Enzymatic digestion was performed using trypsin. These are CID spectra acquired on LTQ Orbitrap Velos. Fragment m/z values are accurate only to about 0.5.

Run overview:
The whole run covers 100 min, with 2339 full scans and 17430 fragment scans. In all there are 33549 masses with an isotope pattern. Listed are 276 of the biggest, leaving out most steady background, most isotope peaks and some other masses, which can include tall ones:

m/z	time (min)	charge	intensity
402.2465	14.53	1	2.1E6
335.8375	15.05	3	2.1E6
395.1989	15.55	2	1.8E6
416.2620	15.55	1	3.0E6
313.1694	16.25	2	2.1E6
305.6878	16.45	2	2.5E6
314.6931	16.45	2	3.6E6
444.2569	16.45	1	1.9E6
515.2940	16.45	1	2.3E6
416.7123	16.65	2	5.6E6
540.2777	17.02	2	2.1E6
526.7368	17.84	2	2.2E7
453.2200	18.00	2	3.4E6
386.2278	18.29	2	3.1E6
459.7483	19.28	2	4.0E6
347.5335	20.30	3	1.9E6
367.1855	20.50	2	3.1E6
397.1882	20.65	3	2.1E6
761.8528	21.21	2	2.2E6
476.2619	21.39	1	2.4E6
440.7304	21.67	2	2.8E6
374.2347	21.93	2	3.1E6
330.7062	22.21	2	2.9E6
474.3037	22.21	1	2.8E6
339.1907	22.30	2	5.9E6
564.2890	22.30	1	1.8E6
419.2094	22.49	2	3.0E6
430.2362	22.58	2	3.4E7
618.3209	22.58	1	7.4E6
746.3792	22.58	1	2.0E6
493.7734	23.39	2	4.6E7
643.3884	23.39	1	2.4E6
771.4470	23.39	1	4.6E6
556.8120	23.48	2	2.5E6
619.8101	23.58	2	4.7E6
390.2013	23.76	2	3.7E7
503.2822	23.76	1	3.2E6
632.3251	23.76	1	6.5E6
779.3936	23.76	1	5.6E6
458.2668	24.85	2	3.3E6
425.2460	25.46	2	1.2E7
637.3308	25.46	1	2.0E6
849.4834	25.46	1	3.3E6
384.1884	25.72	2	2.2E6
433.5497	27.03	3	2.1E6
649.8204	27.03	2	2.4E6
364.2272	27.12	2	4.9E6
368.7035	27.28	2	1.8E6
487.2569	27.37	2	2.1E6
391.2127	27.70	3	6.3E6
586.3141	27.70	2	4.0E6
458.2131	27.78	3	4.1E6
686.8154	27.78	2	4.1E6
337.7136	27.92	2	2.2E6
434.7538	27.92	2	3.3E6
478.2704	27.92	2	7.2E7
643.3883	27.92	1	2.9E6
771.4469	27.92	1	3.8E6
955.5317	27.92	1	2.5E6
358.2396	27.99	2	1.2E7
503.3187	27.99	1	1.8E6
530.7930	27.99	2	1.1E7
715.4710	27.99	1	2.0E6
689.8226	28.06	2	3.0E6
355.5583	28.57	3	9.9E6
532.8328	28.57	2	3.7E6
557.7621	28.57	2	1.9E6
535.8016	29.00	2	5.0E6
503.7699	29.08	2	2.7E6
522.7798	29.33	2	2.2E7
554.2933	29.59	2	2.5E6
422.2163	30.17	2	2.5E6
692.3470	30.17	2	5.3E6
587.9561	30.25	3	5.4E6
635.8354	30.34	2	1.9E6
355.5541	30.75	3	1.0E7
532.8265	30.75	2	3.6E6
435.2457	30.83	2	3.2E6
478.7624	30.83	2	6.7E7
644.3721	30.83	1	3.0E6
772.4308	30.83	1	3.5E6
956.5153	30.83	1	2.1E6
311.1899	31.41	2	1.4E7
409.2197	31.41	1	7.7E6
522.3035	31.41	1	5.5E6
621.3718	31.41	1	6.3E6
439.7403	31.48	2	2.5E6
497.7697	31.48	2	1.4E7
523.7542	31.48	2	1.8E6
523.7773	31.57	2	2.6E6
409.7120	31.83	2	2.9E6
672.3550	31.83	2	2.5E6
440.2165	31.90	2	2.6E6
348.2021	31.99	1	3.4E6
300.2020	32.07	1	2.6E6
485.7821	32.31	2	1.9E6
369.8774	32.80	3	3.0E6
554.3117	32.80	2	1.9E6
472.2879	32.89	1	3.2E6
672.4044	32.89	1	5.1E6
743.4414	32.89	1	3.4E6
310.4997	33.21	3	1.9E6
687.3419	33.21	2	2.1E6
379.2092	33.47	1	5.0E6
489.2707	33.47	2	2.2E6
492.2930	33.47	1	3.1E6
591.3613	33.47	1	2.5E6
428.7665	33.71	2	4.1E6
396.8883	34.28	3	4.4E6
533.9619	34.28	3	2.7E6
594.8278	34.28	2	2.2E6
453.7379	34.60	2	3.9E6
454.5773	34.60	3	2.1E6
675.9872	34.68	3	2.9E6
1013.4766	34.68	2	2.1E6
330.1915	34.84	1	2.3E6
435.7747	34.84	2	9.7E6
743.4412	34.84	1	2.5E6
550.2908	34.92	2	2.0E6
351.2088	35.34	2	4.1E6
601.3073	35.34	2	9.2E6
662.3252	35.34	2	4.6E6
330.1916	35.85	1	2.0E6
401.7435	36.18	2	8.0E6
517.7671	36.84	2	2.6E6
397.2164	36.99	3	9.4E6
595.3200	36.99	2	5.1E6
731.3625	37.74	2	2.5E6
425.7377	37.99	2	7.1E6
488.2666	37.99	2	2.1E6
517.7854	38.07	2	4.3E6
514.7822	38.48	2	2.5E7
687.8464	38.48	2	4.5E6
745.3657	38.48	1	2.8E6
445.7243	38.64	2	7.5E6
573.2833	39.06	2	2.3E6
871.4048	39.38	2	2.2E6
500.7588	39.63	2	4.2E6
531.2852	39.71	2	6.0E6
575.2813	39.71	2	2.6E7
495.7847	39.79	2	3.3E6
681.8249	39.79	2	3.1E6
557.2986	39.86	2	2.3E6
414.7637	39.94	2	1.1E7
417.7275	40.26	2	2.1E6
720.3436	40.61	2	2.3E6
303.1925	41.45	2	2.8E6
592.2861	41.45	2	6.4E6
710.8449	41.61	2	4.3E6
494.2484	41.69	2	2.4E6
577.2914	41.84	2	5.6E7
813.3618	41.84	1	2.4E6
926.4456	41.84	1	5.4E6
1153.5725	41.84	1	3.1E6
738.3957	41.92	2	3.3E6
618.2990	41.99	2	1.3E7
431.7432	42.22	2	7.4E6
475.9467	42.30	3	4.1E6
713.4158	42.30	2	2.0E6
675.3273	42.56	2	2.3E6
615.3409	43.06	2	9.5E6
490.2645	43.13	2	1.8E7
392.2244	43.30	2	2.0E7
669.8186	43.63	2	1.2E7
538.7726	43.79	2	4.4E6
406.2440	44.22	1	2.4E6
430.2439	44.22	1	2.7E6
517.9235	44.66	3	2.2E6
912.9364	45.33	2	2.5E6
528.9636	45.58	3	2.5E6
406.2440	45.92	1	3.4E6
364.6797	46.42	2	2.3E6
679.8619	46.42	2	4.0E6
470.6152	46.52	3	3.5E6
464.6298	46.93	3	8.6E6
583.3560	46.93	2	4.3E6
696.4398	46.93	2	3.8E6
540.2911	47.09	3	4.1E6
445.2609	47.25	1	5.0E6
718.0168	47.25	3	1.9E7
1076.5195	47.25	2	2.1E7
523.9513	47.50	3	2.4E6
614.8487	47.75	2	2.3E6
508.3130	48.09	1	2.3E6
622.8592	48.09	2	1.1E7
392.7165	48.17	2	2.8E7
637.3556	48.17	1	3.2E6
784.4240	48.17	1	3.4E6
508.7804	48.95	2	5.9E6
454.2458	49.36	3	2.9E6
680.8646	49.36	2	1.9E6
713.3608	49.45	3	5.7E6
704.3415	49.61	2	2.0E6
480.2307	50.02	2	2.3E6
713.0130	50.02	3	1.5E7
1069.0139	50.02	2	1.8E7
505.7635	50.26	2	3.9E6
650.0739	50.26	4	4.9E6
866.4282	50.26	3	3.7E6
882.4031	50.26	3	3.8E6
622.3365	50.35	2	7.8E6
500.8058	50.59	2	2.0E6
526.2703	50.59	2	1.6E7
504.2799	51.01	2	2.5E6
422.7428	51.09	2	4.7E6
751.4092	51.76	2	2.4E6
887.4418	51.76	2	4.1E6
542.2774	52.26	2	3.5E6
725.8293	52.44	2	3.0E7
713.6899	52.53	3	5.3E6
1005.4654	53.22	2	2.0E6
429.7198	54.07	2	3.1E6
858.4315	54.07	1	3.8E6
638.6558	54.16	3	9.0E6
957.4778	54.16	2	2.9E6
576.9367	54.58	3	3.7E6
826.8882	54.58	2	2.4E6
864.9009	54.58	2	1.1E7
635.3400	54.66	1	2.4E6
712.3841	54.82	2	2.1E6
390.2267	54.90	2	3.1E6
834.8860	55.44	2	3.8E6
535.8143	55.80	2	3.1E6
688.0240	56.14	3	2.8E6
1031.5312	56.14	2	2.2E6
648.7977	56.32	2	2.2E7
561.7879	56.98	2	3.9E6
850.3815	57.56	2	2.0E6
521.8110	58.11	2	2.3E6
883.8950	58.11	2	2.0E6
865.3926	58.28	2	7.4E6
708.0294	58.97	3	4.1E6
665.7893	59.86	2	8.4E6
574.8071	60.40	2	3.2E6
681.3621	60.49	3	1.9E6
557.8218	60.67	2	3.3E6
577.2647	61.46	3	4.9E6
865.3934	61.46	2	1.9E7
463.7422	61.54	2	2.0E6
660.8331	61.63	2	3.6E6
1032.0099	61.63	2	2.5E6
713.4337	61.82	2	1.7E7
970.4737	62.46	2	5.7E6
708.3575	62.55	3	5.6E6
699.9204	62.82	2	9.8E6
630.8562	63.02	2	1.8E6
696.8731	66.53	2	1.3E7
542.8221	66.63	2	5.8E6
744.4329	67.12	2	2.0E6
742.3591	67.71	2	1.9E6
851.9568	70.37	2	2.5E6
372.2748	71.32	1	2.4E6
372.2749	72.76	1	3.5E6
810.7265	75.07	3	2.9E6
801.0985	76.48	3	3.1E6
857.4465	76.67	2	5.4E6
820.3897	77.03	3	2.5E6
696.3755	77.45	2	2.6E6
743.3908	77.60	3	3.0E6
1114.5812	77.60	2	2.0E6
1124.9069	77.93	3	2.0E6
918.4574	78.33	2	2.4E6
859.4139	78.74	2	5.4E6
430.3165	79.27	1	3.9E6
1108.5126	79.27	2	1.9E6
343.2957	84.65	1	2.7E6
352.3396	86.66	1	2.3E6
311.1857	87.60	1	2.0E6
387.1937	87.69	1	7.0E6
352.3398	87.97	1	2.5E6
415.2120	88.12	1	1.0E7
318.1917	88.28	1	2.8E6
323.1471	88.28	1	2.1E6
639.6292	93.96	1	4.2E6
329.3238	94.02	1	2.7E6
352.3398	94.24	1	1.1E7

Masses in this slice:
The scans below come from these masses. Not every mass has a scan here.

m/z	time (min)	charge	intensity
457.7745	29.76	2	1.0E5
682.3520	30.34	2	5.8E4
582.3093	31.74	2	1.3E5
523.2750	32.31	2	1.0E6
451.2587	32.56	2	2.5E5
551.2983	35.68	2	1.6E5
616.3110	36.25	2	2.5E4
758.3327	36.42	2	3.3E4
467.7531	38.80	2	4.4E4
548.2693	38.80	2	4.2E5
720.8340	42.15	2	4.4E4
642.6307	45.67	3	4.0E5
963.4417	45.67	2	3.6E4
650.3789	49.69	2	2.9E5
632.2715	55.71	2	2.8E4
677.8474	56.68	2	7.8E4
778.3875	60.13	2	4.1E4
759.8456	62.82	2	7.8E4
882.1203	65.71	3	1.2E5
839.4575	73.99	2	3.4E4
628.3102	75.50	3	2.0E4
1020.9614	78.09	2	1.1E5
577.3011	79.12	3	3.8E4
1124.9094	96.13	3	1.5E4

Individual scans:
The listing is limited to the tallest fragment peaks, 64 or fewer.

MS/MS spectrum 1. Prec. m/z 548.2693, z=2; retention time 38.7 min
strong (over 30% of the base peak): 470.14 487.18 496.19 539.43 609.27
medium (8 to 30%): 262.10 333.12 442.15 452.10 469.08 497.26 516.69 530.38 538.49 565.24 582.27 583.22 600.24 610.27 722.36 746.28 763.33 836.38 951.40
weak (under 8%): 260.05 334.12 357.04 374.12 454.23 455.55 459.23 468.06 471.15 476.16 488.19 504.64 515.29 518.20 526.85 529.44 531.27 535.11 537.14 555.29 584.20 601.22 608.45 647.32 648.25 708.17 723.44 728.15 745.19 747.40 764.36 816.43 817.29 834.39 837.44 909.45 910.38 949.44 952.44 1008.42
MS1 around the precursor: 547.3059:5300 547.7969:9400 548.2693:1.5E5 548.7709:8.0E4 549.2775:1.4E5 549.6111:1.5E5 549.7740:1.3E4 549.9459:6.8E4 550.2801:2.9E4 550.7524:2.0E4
Likeliest peptide: SGDNLLYADK, 0.99
Peak assignments:
609.27 → y5
496.19 → y4
470.14 → b5-NH3
539.43 → parent-H2O++
487.18 → b5
333.12 → y3
583.22 → b6-NH3
722.36 → y6
600.24 → b6
836.38 → y7
746.28 → b7-NH3
610.27 → y5 iso1
951.40 → y8
497.26 → y4 iso1
763.33 → b7
262.10 → y2
582.27 → b6-H2O
469.08 → b5-H2O
260.05 → b3
949.44 → b9
834.39 → b8
837.44 → y7 iso1
374.12 → b4
817.29 → b8-NH3
357.04 → b4-NH3
723.44 → y6 iso1
601.22 → b6 iso1
952.44 → y8 iso1
476.16 → y8++
488.19 → b5 iso1
816.43 → b8-H2O
747.40 → b7-NH3 iso1
584.20 → b6-NH3 iso1
471.15 → b5-NH3 iso1
764.36 → b7 iso1
1008.42 → y9

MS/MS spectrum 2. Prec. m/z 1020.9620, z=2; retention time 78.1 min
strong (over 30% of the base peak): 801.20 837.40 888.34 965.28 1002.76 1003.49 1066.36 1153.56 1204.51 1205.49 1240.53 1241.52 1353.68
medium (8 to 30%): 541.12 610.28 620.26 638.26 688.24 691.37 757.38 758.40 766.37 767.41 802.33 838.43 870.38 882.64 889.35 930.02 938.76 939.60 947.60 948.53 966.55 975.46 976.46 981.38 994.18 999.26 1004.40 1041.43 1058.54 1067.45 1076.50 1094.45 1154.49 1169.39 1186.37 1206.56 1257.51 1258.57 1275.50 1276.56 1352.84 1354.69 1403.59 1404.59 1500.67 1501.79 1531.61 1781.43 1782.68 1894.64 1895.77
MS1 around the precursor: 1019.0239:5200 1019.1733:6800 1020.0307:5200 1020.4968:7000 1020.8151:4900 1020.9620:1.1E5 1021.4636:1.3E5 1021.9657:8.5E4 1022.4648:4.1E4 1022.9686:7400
Likeliest peptide: YDDFFLSSTQAQQSYLQ, 0.99
Peak assignments:
1240.53 → y11
1204.51 → b10
837.40 → y7
801.20 → b6
1153.56 → y10
1353.68 → y12
888.34 → b7
1066.36 → y9
1241.52 → y11 iso1
1205.49 → b10 iso1
965.28 → y8
1154.49 → y10 iso1
1403.59 → b12
688.24 → b5
802.33 → b6 iso1
638.26 → y5
1275.50 → b11
766.37 → y6
1354.69 → y12 iso1
1067.45 → y9 iso1
870.38 → b7-H2O
838.43 → y7 iso1
975.46 → b8
1404.59 → b12 iso1
1500.67 → y13
767.41 → y6 iso1
889.35 → b7 iso1
1076.50 → b9
1501.79 → y13 iso1
1276.56 → b11 iso1
620.26 → y5-H2O
541.12 → b4
976.46 → b8 iso1
1258.57 → b11-NH3
1531.61 → b13
1257.51 → b11-H2O

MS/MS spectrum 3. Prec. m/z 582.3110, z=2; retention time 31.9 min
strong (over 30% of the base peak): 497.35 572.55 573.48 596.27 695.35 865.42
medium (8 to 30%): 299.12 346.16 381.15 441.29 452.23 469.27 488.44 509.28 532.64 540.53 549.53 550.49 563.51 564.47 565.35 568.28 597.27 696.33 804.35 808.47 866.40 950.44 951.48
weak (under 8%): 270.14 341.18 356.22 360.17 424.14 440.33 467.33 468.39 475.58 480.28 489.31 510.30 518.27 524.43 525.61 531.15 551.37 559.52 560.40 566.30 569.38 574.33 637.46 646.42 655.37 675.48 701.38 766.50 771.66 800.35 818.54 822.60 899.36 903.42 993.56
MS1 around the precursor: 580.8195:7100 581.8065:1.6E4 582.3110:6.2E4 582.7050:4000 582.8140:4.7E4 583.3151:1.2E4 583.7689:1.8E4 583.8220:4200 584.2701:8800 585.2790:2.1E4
Likeliest peptide: VAQGIVSYGNR, 0.99
Peak assignments:
695.35 → y6
596.27 → y5
497.35 → y9++
865.42 → y8
469.27 → b5
488.44 → y9-H2O++
568.28 → b6
509.28 → y4
696.33 → y6 iso1
441.29 → a5
346.16 → y3
808.47 → y7
597.27 → y5 iso1
866.40 → y8 iso1
452.23 → b5-NH3
299.12 → b3
800.35 → b8-H2O
569.38 → b6 iso1
356.22 → b4
655.37 → b7
818.54 → b8
993.56 → y9
510.30 → y4 iso1

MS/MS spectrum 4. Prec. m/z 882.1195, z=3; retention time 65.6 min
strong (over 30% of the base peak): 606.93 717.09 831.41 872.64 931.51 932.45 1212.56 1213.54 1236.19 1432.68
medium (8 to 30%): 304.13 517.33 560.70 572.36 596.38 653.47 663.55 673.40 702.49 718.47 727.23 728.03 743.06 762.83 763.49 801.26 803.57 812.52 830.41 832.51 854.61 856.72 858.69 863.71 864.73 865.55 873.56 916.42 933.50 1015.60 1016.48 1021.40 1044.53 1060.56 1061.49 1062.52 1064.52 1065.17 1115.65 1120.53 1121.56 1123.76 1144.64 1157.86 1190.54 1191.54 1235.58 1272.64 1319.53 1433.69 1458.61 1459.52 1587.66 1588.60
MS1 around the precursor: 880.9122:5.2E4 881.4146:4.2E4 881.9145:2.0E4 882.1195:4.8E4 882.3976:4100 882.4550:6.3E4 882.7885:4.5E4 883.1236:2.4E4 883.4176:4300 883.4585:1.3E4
Likeliest peptide: FAFINSNVQVAQLPAQDQGVGEGVR, 0.99
Peak assignments:
1212.56 → y12
606.93 → y12++
717.09 → b13++
1432.68 → b13
1120.53 → b10
663.55 → y13++
673.40 → y7
1319.53 → b12
1064.52 → b20++
762.83 → y15++
1191.54 → b11
1433.69 → b13 iso1
517.33 → y5
916.42 → y9
1235.58 → b24++
801.26 → y8 or b15++
803.57 → y16-H2O++
1115.65 → y11
1157.86 → b22++
1021.40 → b9
812.52 → y16++
1121.56 → b10 iso1
1044.53 → y10
718.47 → y14-H2O++
727.23 → y14++

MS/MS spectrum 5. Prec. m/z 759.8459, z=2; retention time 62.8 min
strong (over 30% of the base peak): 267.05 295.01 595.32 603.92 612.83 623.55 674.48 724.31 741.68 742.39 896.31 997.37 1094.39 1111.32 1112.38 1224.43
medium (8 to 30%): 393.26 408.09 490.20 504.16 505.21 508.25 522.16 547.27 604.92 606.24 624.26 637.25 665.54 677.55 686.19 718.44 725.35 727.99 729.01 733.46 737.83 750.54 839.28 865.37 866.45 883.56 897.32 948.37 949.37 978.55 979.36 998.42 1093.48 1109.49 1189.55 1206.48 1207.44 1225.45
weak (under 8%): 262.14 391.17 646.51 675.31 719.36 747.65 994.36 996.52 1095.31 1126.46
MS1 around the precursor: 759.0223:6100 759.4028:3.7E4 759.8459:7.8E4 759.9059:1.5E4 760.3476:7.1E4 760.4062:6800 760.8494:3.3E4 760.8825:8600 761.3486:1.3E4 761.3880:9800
Likeliest peptide: FFLNTGDSEDFAR, 0.99
Peak assignments:
896.31 → y8
1111.32 → y10
997.37 → y9
1224.43 → y11
595.32 → a5
612.83 → y11++
295.01 → b2
623.55 → b5
724.31 → y6
267.05 → a2
1112.38 → y10 iso1
897.32 → y8 iso1
1093.48 → y10-H2O
839.28 → y7
998.42 → y9 iso1
865.37 → b8-NH3
1225.45 → y11 iso1
504.16 → b4-H2O
1207.44 → y11-NH3
408.09 → b3
522.16 → b4
508.25 → y4
393.26 → y3
606.24 → b5-NH3
686.19 → y12++
866.45 → b8-NH3 iso1
725.35 → y6 iso1
637.25 → y5
1206.48 → y11-H2O
979.36 → y9-H2O
490.20 → y4-H2O or y9-H2O++
1109.49 → b10-NH3
391.17 → b3-NH3
994.36 → b9-NH3
1126.46 → b10

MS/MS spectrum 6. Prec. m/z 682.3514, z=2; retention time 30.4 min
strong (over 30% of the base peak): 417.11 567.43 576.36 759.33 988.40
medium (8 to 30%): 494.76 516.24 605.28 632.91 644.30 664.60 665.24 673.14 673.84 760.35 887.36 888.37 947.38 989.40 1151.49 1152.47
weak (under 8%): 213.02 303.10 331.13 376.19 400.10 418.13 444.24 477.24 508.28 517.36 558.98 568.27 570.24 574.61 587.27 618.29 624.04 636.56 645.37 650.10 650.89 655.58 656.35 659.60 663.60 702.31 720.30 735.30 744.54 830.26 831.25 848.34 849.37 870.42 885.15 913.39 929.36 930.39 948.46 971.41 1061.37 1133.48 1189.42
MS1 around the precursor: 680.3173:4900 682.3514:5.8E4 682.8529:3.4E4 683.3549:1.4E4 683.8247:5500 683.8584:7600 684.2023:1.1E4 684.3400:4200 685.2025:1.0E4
Likeliest peptide: VLYTQDQVNQR, 0.99
Peak assignments:
576.36 → y9++
567.43 → y9-H2O++
988.40 → y8
759.33 → y6
417.11 → y3
673.14 → parent-H2O++
887.36 → y7
1151.49 → y9
516.24 → y4
989.40 → y8 iso1
947.38 → b8
644.30 → y5
760.35 → y6 iso1
632.91 → y10++
605.28 → b5
494.76 → y8++
888.37 → y7 iso1
1152.47 → y9 iso1
303.10 → y2
376.19 → b3
930.39 → b8-NH3
477.24 → b4
929.36 → b8-H2O
848.34 → b7
948.46 → b8 iso1
720.30 → b6
1189.42 → b10
830.26 → b7-H2O
1061.37 → b9
400.10 → y3-NH3
587.27 → b5-H2O
418.13 → y3 iso1
971.41 → y8-NH3
444.24 → y7++
213.02 → b2
870.42 → y7-NH3
702.31 → b6-H2O
517.36 → y4 iso1
645.37 → y5 iso1
1133.48 → y9-H2O
849.37 → b7 iso1

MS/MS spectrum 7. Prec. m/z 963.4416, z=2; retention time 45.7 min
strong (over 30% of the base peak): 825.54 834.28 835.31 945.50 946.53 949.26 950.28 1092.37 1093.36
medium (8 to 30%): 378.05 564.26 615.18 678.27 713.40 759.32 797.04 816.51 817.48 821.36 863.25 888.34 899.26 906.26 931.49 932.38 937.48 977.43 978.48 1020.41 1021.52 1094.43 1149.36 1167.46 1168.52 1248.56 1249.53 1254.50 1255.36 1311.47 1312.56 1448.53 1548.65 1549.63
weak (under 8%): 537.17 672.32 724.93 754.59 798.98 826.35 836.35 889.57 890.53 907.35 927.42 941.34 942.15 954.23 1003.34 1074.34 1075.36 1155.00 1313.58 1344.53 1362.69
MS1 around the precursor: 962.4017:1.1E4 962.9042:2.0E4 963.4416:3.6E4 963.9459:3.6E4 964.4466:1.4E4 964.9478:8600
Likeliest peptide: YLGGSHGSFAN[+0.9840]GVNWSSGK, 0.99
Peak assignments:
834.28 → y8
1092.37 → b11
949.26 → y9
825.54 → y17++
1093.36 → b11 iso1
835.31 → y8 iso1
950.28 → y9 iso1
1311.47 → y13
906.26 → b9
977.43 → b10
1020.41 → y10
1312.56 → y13 iso1
1254.50 → y12
797.04 → y16++
615.18 → b6
1548.65 → b15
678.27 → y6
1248.56 → b13
378.05 → y4
759.32 → b8
564.26 → y5
1167.46 → y11
932.38 → y9-NH3
978.48 → b10 iso1
1149.36 → b12
1549.63 → b15 iso1
1021.52 → y10 iso1
1249.53 → b13 iso1
1448.53 → y14
888.34 → b9-H2O
1255.36 → y12 iso1
724.93 → y14++
907.35 → b9 iso1
1362.69 → b14
672.32 → b7
1074.34 → b11-H2O
1003.34 → y10-NH3
1344.53 → b14-H2O

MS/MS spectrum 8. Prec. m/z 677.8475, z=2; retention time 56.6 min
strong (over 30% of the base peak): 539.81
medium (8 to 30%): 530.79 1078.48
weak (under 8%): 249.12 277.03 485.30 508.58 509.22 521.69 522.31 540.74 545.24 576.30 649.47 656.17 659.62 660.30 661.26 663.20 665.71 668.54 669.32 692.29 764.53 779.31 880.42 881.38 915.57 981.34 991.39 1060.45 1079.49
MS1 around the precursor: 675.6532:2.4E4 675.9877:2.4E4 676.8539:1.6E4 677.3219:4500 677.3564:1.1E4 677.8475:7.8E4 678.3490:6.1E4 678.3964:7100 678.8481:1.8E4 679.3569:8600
Likeliest peptide: FEPTTSFDVIAK, 0.99
Peak assignments:
539.81 → y10++
1078.48 → y10
530.79 → y10-H2O++
1079.49 → y10 iso1
277.03 → b2
880.42 → y8
779.31 → y7
249.12 → a2
663.20 → b6
545.24 → y5
881.38 → y8 iso1

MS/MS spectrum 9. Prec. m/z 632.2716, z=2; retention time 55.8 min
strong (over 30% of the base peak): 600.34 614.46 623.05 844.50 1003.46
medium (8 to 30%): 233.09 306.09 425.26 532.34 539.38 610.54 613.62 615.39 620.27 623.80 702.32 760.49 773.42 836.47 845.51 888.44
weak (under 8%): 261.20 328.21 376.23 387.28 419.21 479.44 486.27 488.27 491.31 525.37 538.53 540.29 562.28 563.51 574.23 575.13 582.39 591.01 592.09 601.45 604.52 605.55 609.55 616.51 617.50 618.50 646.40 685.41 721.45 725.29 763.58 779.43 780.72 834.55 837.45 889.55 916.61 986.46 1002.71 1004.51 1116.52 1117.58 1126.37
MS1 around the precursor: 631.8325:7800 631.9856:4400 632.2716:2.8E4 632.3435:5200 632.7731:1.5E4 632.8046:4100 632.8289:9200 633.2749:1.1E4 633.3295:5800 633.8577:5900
Likeliest peptide: M[+15.9949]LDDAYNFMK, 0.99
Peak assignments:
623.05 → parent-H2O++
1003.46 → y8
702.32 → y5
888.44 → y7
773.42 → y6
539.38 → y4
233.09 → a2
425.26 → y3
1004.51 → y8 iso1
1116.52 → y9
562.28 → b5
685.41 → y5-NH3
491.31 → b4
387.28 → y6++
540.29 → y4 iso1
376.23 → b3
889.55 → y7 iso1
725.29 → b6

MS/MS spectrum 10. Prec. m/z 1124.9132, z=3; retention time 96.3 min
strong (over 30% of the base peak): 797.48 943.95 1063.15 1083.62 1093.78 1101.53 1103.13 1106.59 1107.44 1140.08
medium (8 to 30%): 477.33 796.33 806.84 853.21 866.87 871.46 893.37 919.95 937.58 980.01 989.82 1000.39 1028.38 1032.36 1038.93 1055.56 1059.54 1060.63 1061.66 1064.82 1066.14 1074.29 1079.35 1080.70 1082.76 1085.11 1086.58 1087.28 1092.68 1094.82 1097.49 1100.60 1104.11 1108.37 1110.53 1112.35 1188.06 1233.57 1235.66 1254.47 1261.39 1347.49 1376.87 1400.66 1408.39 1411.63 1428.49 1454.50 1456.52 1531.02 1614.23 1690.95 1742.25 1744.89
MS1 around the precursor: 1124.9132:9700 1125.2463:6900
Likeliest peptide: unidentified

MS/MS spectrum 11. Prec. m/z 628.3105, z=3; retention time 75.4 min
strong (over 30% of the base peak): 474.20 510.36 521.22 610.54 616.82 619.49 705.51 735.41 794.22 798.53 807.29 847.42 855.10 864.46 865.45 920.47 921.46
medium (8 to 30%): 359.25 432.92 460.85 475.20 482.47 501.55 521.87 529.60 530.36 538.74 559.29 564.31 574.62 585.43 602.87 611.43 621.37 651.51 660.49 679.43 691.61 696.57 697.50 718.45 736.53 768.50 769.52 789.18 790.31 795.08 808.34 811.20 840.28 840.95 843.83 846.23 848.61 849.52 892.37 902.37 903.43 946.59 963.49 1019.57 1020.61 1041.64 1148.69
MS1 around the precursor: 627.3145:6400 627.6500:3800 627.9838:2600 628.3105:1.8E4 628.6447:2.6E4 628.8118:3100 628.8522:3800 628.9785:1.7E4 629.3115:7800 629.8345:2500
Likeliest peptide: VSFTEDQLVENFDALR, 0.99
Peak assignments:
705.51 → b12++
864.46 → y7
920.47 → b8
474.20 → y4
735.41 → y6
510.36 → b9++
847.42 → y7-NH3
807.29 → b7
855.10 → b15++
865.45 → y7 iso1
798.53 → b14++
921.46 → b8 iso1
1019.57 → b9
621.37 → y5
460.85 → b8++
848.61 → y7-NH3 iso1
736.53 → y6 iso1
359.25 → y3
482.47 → y8++
808.34 → b7 iso1
432.92 → y7++
963.49 → y8
660.49 → y11++
475.20 → y4 iso1
1020.61 → b9 iso1
602.87 → y10++
564.31 → b5
892.37 → y15++
538.74 → y9++
679.43 → b6
1148.69 → b10

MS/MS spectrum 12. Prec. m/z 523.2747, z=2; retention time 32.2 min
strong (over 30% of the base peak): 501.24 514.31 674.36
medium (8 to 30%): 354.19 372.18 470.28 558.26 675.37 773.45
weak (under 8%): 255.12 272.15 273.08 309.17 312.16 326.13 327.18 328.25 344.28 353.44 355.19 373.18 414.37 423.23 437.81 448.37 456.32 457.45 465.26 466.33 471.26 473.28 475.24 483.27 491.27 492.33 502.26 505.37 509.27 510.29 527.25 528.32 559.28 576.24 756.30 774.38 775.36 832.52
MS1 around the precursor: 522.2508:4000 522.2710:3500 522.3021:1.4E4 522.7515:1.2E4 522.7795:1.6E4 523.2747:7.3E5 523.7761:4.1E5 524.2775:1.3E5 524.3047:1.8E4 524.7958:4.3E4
Likeliest peptide: GGGTVFGPTPR, 0.99
Peak assignments:
674.36 → y6
514.31 → parent-H2O++
501.24 → b6-H2O
354.19 → b5-H2O
470.28 → y4
372.18 → b5
675.37 → y6 iso1
773.45 → y7
558.26 → b7-H2O
576.24 → b7
774.38 → b9
272.15 → y2
344.28 → a5
491.27 → a6
466.33 → y9++
437.81 → y8++
273.08 → b4
510.29 → y5-NH3
527.25 → y5
373.18 → y3
471.26 → y4 iso1
559.28 → b7-H2O iso1
775.36 → b9 iso1

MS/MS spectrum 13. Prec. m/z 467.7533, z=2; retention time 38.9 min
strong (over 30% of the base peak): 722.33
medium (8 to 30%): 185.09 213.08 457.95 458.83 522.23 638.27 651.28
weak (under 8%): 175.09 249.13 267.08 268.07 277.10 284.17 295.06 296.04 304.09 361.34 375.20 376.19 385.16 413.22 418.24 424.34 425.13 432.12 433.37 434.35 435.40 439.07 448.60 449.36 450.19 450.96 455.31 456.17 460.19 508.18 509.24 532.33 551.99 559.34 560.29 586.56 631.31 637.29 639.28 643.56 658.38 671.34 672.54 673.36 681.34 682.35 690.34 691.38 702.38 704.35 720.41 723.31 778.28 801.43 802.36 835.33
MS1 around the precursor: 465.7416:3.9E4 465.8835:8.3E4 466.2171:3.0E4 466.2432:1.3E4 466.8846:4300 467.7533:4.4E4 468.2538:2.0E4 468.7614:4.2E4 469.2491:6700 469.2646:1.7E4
Likeliest peptide: VLAEFAER, 0.99
Peak assignments:
722.33 → y6
213.08 → b2
651.28 → y5
522.23 → y4
185.09 → a2
413.22 → b4
375.20 → y3
835.33 → y7
418.24 → y7++
284.17 → b3
723.31 → y6 iso1
560.29 → b5
532.33 → a5
304.09 → y2
704.35 → y6-H2O
376.19 → y3 iso1

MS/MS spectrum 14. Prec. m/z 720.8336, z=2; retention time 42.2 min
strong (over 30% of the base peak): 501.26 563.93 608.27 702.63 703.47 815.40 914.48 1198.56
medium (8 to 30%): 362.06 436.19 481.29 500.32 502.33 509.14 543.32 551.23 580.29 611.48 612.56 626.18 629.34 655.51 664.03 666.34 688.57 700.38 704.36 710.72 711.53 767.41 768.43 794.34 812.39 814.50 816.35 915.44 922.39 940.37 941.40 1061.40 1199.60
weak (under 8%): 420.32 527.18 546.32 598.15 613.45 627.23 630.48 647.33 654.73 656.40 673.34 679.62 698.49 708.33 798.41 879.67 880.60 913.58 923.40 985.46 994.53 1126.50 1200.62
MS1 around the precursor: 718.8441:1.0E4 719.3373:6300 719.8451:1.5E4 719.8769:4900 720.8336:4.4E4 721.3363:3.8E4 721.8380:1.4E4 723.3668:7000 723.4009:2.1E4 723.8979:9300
Likeliest peptide: ESYFVDAQPQQ[+0.9840]K, 0.55; or ESYFVDAQPQ[+0.9840]QK, 0.40
Peak assignments, assuming the first:
815.40 → y7
501.26 → y4
914.48 → y8
608.27 → b5-H2O
509.14 → b4-H2O
700.38 → y6
940.37 → b8
1061.40 → y9
816.35 → y7 iso1
629.34 → y5
794.34 → b7-H2O
626.18 → b5
362.06 → b3-H2O
922.39 → b8-H2O
502.33 → y4 iso1
915.44 → y8 iso1
812.39 → b7
941.40 → b8 iso1
527.18 → b4
630.48 → y5 iso1
647.33 → y11-H2O++
798.41 → y7-NH3
627.23 → b5 iso1

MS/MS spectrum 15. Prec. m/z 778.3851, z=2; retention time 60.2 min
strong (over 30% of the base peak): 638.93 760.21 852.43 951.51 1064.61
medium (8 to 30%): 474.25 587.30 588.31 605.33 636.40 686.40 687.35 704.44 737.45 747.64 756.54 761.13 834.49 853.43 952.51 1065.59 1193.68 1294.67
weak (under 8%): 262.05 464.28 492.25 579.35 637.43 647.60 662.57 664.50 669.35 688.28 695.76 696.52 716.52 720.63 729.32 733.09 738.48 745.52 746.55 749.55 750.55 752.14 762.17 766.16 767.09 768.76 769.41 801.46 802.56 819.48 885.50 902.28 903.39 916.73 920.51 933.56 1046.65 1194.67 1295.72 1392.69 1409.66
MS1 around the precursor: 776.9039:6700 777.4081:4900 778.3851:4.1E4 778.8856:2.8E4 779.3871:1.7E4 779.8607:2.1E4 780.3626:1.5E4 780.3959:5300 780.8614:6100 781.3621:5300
Likeliest peptide: FNTELVDTGDAFVK, 0.99
Peak assignments:
852.43 → y8
951.51 → y9
1064.61 → y10
638.93 → y12-H2O++
737.45 → y7
636.40 → y6
853.43 → y8 iso1
687.35 → b6-NH3
1294.67 → y12
952.51 → y9 iso1
704.44 → b6
686.40 → b6-H2O
1065.59 → y10 iso1
605.33 → b5
587.30 → b5-H2O
1193.68 → y11
834.49 → y8-H2O
474.25 → b4-H2O
1295.72 → y12 iso1
579.35 → y5
738.48 → y7 iso1
769.41 → parent-H2O++
262.05 → b2
492.25 → b4
1194.67 → y11 iso1
920.51 → b8
933.56 → y9-H2O
1409.66 → b13
688.28 → b6-NH3 iso1
819.48 → b7
903.39 → b8-NH3
1392.69 → b13-NH3
637.43 → y6 iso1
801.46 → b7-H2O
1046.65 → y10-H2O

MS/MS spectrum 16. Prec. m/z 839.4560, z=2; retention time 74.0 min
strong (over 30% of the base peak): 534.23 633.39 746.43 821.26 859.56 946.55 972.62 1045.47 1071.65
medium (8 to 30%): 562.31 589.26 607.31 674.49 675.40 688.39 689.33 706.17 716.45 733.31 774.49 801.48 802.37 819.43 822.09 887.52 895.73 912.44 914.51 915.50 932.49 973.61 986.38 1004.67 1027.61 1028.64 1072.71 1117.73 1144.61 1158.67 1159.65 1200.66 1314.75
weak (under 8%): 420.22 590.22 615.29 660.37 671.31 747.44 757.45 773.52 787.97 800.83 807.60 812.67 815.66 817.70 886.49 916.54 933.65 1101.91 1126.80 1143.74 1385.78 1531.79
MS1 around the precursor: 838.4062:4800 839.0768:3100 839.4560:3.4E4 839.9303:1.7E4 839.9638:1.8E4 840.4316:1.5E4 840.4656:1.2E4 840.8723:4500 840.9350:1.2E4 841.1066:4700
Likeliest peptide: EYANEVLLIVNTATK, 0.99
Peak assignments:
746.43 → y7
972.62 → y9
633.39 → y6
859.56 → y8
1071.65 → y10
1045.47 → b9
534.23 → y5
915.50 → b8-NH3
1144.61 → b10
589.26 → b5-H2O
932.49 → b8
914.51 → b8-H2O
688.39 → b6-H2O
706.17 → b6
1027.61 → b9-H2O
819.43 → b7
1072.71 → y10 iso1
1200.66 → y11
1028.64 → b9-H2O iso1
1314.75 → y12
973.61 → y9 iso1
607.31 → b5
615.29 → y6-H2O
747.44 → y7 iso1
420.22 → y4
916.54 → b8-NH3 iso1
1385.78 → y13
933.65 → b8 iso1

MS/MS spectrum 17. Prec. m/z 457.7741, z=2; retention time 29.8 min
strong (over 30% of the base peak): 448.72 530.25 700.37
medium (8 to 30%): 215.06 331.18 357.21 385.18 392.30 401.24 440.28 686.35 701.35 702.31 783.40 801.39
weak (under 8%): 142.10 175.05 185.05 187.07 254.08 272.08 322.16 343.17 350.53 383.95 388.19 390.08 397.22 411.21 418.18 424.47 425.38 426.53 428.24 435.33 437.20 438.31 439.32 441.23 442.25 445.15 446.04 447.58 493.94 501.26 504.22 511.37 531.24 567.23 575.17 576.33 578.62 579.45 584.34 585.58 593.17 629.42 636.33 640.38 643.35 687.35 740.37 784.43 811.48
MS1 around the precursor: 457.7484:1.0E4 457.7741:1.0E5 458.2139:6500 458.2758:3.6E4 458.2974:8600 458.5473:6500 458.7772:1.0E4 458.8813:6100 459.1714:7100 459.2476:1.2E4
Likeliest peptide: LTGLAQGVR, 0.90
Peak assignments:
448.72 → parent-H2O++
700.37 → y7
530.25 → y5
392.30 → y8-H2O++
401.24 → y8++
357.21 → a4
215.06 → b2
331.18 → y3
701.35 → y7 iso1
783.40 → y8-H2O
385.18 → b4
801.39 → y8
187.07 → a2
428.24 → a5
438.31 → b5-H2O
643.35 → y6
175.05 → y1
584.34 → b6
740.37 → b8
254.08 → b3-H2O
272.08 → b3
567.23 → b6-NH3
531.24 → y5 iso1

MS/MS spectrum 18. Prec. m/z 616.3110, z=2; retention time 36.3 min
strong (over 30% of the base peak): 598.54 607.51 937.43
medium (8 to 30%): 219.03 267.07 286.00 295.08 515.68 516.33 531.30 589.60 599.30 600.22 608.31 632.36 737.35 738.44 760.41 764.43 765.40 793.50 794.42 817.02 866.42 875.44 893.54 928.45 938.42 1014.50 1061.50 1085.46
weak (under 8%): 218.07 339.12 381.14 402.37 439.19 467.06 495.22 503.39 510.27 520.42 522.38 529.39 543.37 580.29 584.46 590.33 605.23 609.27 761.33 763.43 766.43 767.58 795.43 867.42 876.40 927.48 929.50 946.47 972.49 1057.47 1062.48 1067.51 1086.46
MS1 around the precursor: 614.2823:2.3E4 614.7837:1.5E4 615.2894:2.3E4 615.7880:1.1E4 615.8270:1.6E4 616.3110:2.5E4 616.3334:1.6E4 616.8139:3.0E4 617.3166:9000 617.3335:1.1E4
Likeliest peptide: GLDADQTEAAIK, 0.99
Peak assignments:
607.51 → parent-H2O++
875.44 → y8
1085.46 → b11
928.45 → y9-H2O
531.30 → y5
1061.50 → y10
632.36 → y6
760.41 → y7
286.00 → b3
1086.46 → b11 iso1
946.47 → y9
876.40 → y8 iso1
339.12 → b4-H2O
1062.48 → y10 iso1
972.49 → b10
402.37 → y4
761.33 → y7 iso1
1067.51 → b11-H2O
1057.47 → a11

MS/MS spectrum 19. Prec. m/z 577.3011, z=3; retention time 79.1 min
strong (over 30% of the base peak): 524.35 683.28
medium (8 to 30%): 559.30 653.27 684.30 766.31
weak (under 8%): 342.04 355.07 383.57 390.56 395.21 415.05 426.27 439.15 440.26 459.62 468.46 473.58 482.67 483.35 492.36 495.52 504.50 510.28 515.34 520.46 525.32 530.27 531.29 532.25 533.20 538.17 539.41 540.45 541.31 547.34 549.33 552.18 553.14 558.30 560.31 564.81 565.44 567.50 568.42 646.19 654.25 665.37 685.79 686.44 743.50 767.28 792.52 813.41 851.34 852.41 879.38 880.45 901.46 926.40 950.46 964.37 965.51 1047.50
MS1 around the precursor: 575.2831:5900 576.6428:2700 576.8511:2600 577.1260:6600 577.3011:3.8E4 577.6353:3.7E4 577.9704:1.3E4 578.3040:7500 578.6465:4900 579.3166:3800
Likeliest peptide: EDDPLLPAILDVYEK, 0.99
Peak assignments:
524.35 → y9++
683.28 → b6
653.27 → y5
766.31 → y6
684.30 → b6 iso1
851.34 → b8
552.18 → b5-H2O
964.37 → b9
439.15 → y3
482.67 → b9++
879.38 → y7
685.79 → y12++
654.25 → y5 iso1
538.17 → y4
1047.50 → y9
767.28 → y6 iso1
950.46 → y8
852.41 → b8 iso1
965.51 → b9 iso1
553.14 → b5-H2O iso1
880.45 → y7 iso1

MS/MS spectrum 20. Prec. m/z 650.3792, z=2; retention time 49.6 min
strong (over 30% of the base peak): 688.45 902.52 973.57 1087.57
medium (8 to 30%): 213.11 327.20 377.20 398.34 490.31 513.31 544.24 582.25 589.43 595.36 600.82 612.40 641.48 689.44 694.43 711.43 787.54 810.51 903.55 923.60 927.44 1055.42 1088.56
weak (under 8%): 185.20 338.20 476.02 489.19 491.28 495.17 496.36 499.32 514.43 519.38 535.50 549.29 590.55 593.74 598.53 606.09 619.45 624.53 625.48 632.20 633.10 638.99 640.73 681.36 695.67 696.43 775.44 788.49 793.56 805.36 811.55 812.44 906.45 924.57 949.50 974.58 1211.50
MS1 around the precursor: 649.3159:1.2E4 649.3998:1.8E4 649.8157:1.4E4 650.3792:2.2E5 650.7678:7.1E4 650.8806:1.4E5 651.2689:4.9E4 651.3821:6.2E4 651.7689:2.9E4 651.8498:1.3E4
Likeliest peptide: VLNADVVVITEK, 0.99
Peak assignments:
1087.57 → y10
902.52 → y8
688.45 → y6
973.57 → y9
589.43 → y5
1088.56 → y10 iso1
787.54 → y7
490.31 → y4
377.20 → y3
612.40 → b6
810.51 → b8
923.60 → b9
641.48 → parent-H2O++
903.55 → y8 iso1
595.36 → b6-NH3
544.24 → y10++
327.20 → b3
513.31 → b5
213.11 → b2
600.82 → y11++
711.43 → b7
694.43 → b7-NH3
689.44 → y6 iso1
398.34 → b4
793.56 → b8-NH3
974.58 → y9 iso1
496.36 → b5-NH3
906.45 → b9-NH3
924.57 → b9 iso1
811.55 → b8 iso1
590.55 → y5 iso1
788.49 → y7 iso1
514.43 → b5 iso1
185.20 → a2
491.28 → y4 iso1

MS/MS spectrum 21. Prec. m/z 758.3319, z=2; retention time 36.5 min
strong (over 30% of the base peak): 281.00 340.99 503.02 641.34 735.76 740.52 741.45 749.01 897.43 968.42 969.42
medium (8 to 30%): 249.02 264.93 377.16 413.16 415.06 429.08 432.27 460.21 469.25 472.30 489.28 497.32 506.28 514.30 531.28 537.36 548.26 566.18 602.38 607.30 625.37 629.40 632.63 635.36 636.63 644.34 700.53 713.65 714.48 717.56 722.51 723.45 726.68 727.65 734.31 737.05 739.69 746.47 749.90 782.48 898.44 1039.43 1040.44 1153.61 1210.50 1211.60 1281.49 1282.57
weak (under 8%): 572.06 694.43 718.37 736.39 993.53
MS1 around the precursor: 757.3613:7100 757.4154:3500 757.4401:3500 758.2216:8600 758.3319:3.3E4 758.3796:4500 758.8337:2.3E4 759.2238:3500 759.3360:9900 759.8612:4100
Likeliest peptide: AYAGNAADFEETEK, 0.99
Peak assignments:
968.42 → y8
749.01 → parent-H2O++
897.43 → y7
969.42 → y8 iso1
641.34 → y12++
1039.43 → y9
1210.50 → y11
531.28 → b6-NH3
782.48 → y6
898.44 → y7 iso1
1281.49 → y12
460.21 → b5-NH3
635.36 → y5
1040.44 → y9 iso1
1211.60 → y11 iso1
548.26 → b6
506.28 → y4
1153.61 → y10
1282.57 → y12 iso1
734.31 → b8
377.16 → y3
489.28 → y4-NH3
993.53 → b10-NH3

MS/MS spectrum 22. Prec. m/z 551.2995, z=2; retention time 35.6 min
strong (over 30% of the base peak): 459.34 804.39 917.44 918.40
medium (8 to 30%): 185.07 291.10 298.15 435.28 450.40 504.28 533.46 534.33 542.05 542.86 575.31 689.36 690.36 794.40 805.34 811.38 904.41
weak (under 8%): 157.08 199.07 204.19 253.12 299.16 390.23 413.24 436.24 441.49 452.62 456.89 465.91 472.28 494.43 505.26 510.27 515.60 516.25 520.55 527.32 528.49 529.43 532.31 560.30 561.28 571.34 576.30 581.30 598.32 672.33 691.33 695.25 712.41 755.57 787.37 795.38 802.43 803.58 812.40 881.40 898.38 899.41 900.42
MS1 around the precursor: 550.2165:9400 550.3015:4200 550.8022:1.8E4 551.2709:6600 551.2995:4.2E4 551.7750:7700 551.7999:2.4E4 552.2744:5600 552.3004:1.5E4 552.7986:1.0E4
Likeliest peptide: AILDNANVSGK, 0.99
Peak assignments:
459.34 → y9++
917.44 → y9
804.39 → y8
918.40 → y9 iso1
689.36 → y7
805.34 → y8 iso1
291.10 → y3
542.05 → parent-H2O++
504.28 → y5
185.07 → b2
575.31 → y6
811.38 → b8
450.40 → y9-H2O++
298.15 → b3
794.40 → b8-NH3
690.36 → y7 iso1
390.23 → y4
413.24 → b4
900.42 → y9-NH3
581.30 → b6-NH3
812.40 → b8 iso1
510.27 → b5-NH3
899.41 → y9-H2O
157.08 → a2
527.32 → b5
898.38 → b9
695.25 → b7-NH3
795.38 → b8-NH3 iso1
598.32 → b6
204.19 → y2
576.30 → y6 iso1
505.26 → y5 iso1
787.37 → y8-NH3
881.40 → b9-NH3
712.41 → b7
672.33 → y7-NH3

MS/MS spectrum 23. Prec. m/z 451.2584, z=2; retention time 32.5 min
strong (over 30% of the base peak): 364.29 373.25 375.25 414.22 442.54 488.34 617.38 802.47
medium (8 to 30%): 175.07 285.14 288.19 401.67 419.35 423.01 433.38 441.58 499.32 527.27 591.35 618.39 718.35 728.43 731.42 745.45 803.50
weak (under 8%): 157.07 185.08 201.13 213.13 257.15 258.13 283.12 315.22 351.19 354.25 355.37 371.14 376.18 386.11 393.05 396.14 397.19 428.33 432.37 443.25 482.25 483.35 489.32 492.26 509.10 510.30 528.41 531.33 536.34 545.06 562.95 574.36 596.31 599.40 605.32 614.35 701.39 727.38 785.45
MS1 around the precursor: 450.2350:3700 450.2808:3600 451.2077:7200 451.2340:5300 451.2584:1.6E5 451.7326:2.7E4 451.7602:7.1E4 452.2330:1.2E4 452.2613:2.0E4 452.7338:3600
Likeliest peptide: VGQEISLR, 0.99
Peak assignments:
617.38 → y5
375.25 → y3
442.54 → parent-H2O++
373.25 → y6++
488.34 → y4
802.47 → y7
414.22 → b4
527.27 → b5
285.14 → b3
745.45 → y6
401.67 → y7++
288.19 → y2
618.39 → y5 iso1
499.32 → a5
803.50 → y7 iso1
728.43 → y6-NH3
175.07 → y1
157.07 → b2
489.32 → y4 iso1
510.30 → b5-NH3
785.45 → y7-NH3
396.14 → b4-H2O
376.18 → y3 iso1
596.31 → b6-H2O
614.35 → b6
528.41 → b5 iso1
599.40 → y5-H2O
257.15 → a3

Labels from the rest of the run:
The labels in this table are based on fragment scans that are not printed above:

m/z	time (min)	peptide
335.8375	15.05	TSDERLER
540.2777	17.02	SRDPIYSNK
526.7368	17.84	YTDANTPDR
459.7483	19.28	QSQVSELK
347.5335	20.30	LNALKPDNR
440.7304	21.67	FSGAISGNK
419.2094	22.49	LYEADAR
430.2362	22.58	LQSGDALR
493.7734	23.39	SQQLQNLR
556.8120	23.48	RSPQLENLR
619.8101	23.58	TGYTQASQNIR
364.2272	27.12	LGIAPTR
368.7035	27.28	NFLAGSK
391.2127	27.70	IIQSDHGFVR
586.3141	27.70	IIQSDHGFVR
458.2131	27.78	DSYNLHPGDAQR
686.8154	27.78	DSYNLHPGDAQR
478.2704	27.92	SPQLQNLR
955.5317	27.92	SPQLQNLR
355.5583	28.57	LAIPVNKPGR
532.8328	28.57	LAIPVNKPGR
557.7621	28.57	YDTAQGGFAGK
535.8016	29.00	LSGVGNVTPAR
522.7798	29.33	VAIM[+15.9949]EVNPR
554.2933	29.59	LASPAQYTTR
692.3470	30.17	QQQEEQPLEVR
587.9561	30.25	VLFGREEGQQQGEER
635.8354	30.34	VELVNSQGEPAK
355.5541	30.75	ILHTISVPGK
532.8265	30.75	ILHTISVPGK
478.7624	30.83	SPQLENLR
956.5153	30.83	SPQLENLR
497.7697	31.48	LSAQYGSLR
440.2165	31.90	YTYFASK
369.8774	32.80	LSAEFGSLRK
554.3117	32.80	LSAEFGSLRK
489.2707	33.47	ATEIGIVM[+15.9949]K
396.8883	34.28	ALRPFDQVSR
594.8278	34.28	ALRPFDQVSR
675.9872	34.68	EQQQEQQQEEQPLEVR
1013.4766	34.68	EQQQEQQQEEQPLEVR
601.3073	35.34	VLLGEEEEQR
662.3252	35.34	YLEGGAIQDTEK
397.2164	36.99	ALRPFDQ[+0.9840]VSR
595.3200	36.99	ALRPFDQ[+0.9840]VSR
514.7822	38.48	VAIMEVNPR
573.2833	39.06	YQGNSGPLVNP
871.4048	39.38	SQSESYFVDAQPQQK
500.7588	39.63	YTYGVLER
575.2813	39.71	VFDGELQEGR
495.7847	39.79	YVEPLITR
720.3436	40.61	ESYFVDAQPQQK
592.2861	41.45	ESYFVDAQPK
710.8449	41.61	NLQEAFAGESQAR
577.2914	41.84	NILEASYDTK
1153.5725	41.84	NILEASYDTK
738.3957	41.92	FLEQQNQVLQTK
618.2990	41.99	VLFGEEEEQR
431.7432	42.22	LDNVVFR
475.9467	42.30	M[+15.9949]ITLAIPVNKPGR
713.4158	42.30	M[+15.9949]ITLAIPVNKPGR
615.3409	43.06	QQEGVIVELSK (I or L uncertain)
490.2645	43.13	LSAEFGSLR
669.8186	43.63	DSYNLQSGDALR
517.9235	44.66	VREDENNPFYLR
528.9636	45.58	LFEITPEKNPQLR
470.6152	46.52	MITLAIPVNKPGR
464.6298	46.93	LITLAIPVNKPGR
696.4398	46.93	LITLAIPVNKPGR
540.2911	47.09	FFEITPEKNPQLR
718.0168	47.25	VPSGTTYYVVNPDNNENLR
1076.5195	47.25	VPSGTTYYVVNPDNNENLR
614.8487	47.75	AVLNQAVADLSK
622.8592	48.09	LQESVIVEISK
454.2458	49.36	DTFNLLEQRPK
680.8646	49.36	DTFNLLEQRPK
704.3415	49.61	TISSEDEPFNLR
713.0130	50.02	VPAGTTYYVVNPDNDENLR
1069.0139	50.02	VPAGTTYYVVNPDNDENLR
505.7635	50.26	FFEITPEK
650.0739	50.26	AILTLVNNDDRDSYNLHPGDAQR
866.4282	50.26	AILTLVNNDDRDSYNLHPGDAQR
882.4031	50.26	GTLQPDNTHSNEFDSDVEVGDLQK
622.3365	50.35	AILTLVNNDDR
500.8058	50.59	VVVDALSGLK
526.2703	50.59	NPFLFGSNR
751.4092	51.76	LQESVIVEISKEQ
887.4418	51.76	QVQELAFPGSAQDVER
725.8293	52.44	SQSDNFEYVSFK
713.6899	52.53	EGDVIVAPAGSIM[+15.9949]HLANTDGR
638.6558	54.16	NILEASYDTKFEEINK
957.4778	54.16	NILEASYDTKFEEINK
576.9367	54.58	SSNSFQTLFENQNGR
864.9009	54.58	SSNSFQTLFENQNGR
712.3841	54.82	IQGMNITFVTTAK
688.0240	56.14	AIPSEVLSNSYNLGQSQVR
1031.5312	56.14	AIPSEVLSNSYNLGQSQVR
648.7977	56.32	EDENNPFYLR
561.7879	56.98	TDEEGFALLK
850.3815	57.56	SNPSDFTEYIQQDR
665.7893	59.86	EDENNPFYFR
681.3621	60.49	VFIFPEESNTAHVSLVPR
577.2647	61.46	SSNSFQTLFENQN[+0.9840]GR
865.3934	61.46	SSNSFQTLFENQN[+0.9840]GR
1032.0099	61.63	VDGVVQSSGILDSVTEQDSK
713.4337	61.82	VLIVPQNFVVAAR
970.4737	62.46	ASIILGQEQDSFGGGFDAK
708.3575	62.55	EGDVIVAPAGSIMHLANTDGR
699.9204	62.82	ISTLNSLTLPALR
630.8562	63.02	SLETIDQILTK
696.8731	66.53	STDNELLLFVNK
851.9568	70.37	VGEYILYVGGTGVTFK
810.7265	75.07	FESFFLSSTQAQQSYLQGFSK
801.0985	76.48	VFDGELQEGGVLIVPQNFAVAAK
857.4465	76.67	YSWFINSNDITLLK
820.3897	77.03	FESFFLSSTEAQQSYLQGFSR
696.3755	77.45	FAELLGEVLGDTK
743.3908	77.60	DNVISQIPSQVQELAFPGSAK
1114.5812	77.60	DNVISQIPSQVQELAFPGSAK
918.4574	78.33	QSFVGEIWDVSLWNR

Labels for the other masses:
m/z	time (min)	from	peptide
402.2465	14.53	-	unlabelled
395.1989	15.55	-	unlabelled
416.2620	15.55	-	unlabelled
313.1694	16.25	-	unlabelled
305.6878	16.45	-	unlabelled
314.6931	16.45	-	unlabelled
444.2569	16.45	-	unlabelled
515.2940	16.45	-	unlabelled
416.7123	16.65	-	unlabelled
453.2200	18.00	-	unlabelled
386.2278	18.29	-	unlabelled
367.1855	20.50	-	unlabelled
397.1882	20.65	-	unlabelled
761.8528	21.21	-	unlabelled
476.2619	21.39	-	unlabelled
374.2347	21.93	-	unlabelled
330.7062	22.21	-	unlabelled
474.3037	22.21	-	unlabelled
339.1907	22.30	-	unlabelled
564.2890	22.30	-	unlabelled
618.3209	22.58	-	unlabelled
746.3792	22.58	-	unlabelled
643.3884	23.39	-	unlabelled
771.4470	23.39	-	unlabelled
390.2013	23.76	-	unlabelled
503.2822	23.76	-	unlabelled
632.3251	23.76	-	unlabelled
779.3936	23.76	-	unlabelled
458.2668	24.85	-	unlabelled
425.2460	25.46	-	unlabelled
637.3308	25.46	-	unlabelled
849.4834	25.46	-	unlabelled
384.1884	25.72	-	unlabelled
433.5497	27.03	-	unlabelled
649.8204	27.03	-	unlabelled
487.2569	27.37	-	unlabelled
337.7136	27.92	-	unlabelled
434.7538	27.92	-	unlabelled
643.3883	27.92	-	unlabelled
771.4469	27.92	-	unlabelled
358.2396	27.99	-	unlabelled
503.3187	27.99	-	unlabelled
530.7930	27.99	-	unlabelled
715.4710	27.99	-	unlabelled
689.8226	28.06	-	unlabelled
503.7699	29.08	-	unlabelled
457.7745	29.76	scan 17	LTGLAQGVR
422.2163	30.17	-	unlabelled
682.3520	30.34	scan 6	VLYTQDQVNQR
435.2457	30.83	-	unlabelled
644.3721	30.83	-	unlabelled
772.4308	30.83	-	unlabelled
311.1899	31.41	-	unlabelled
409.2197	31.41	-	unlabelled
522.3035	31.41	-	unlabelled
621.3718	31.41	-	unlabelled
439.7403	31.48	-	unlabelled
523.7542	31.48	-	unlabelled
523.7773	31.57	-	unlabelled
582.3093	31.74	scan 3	VAQGIVSYGNR
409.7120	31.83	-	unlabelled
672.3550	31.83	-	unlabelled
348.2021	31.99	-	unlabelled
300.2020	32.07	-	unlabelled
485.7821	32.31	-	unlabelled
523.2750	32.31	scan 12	GGGTVFGPTPR
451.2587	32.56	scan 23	VGQEISLR
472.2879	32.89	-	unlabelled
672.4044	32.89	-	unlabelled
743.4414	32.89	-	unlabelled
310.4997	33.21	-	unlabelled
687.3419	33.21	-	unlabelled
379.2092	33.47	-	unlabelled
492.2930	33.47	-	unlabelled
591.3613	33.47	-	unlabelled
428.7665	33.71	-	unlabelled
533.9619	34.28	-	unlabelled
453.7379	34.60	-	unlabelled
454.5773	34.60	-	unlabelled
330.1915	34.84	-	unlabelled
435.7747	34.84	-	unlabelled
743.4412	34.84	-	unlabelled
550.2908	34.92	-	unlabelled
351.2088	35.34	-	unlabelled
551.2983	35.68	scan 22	AILDNANVSGK
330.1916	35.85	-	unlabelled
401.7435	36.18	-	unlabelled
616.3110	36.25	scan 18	GLDADQTEAAIK
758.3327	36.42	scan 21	AYAGNAADFEETEK
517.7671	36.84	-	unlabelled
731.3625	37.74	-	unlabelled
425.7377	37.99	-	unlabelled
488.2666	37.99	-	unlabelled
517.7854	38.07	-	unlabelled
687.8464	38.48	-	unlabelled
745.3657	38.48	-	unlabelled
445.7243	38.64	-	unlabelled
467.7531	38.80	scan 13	VLAEFAER
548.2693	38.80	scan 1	SGDNLLYADK
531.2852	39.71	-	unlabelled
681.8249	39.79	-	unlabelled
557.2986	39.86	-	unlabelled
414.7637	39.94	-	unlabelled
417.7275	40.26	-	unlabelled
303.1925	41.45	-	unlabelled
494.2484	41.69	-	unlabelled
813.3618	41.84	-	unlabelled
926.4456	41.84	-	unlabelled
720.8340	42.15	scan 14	ESYFVDAQPQQ[+0.9840]K (site uncertain)
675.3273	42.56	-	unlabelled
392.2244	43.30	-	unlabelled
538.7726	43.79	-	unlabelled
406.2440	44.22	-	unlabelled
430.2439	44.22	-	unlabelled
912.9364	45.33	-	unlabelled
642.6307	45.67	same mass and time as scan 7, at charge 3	YLGGSHGSFAN[+0.9840]GVNWSSGK
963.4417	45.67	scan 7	YLGGSHGSFAN[+0.9840]GVNWSSGK
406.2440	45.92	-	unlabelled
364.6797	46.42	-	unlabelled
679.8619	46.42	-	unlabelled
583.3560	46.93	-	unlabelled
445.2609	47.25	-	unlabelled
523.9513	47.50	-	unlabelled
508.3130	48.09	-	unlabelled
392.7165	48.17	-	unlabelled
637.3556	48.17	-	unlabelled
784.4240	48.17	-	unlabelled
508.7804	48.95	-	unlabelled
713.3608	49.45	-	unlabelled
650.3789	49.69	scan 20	VLNADVVVITEK
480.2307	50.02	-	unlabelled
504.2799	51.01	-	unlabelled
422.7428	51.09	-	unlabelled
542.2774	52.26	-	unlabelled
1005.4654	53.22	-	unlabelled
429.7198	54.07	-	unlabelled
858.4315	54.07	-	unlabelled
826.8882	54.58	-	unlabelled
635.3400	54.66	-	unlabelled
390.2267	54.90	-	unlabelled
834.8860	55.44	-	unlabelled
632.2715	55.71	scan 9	M[+15.9949]LDDAYNFMK
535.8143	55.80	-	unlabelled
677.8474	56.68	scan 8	FEPTTSFDVIAK
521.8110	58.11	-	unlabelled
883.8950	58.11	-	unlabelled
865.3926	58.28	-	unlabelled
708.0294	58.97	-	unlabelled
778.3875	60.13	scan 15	FNTELVDTGDAFVK
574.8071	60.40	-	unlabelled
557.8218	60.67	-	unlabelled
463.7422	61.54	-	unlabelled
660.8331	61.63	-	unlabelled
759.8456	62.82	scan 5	FFLNTGDSEDFAR
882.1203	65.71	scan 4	FAFINSNVQVAQLPAQDQGVGEGVR
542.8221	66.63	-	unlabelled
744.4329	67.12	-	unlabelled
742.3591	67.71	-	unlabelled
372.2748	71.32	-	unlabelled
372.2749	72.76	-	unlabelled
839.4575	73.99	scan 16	EYANEVLLIVNTATK
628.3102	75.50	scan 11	VSFTEDQLVENFDALR
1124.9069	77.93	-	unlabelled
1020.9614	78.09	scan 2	YDDFFLSSTQAQQSYLQ
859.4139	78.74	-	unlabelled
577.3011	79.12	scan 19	EDDPLLPAILDVYEK
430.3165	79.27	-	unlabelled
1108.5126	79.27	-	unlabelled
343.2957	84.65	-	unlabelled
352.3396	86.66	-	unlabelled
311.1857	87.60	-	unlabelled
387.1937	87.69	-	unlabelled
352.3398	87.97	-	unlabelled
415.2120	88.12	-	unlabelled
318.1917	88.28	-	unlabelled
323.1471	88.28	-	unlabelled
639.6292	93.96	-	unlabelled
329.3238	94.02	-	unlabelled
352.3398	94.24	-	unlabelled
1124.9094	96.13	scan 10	unlabelled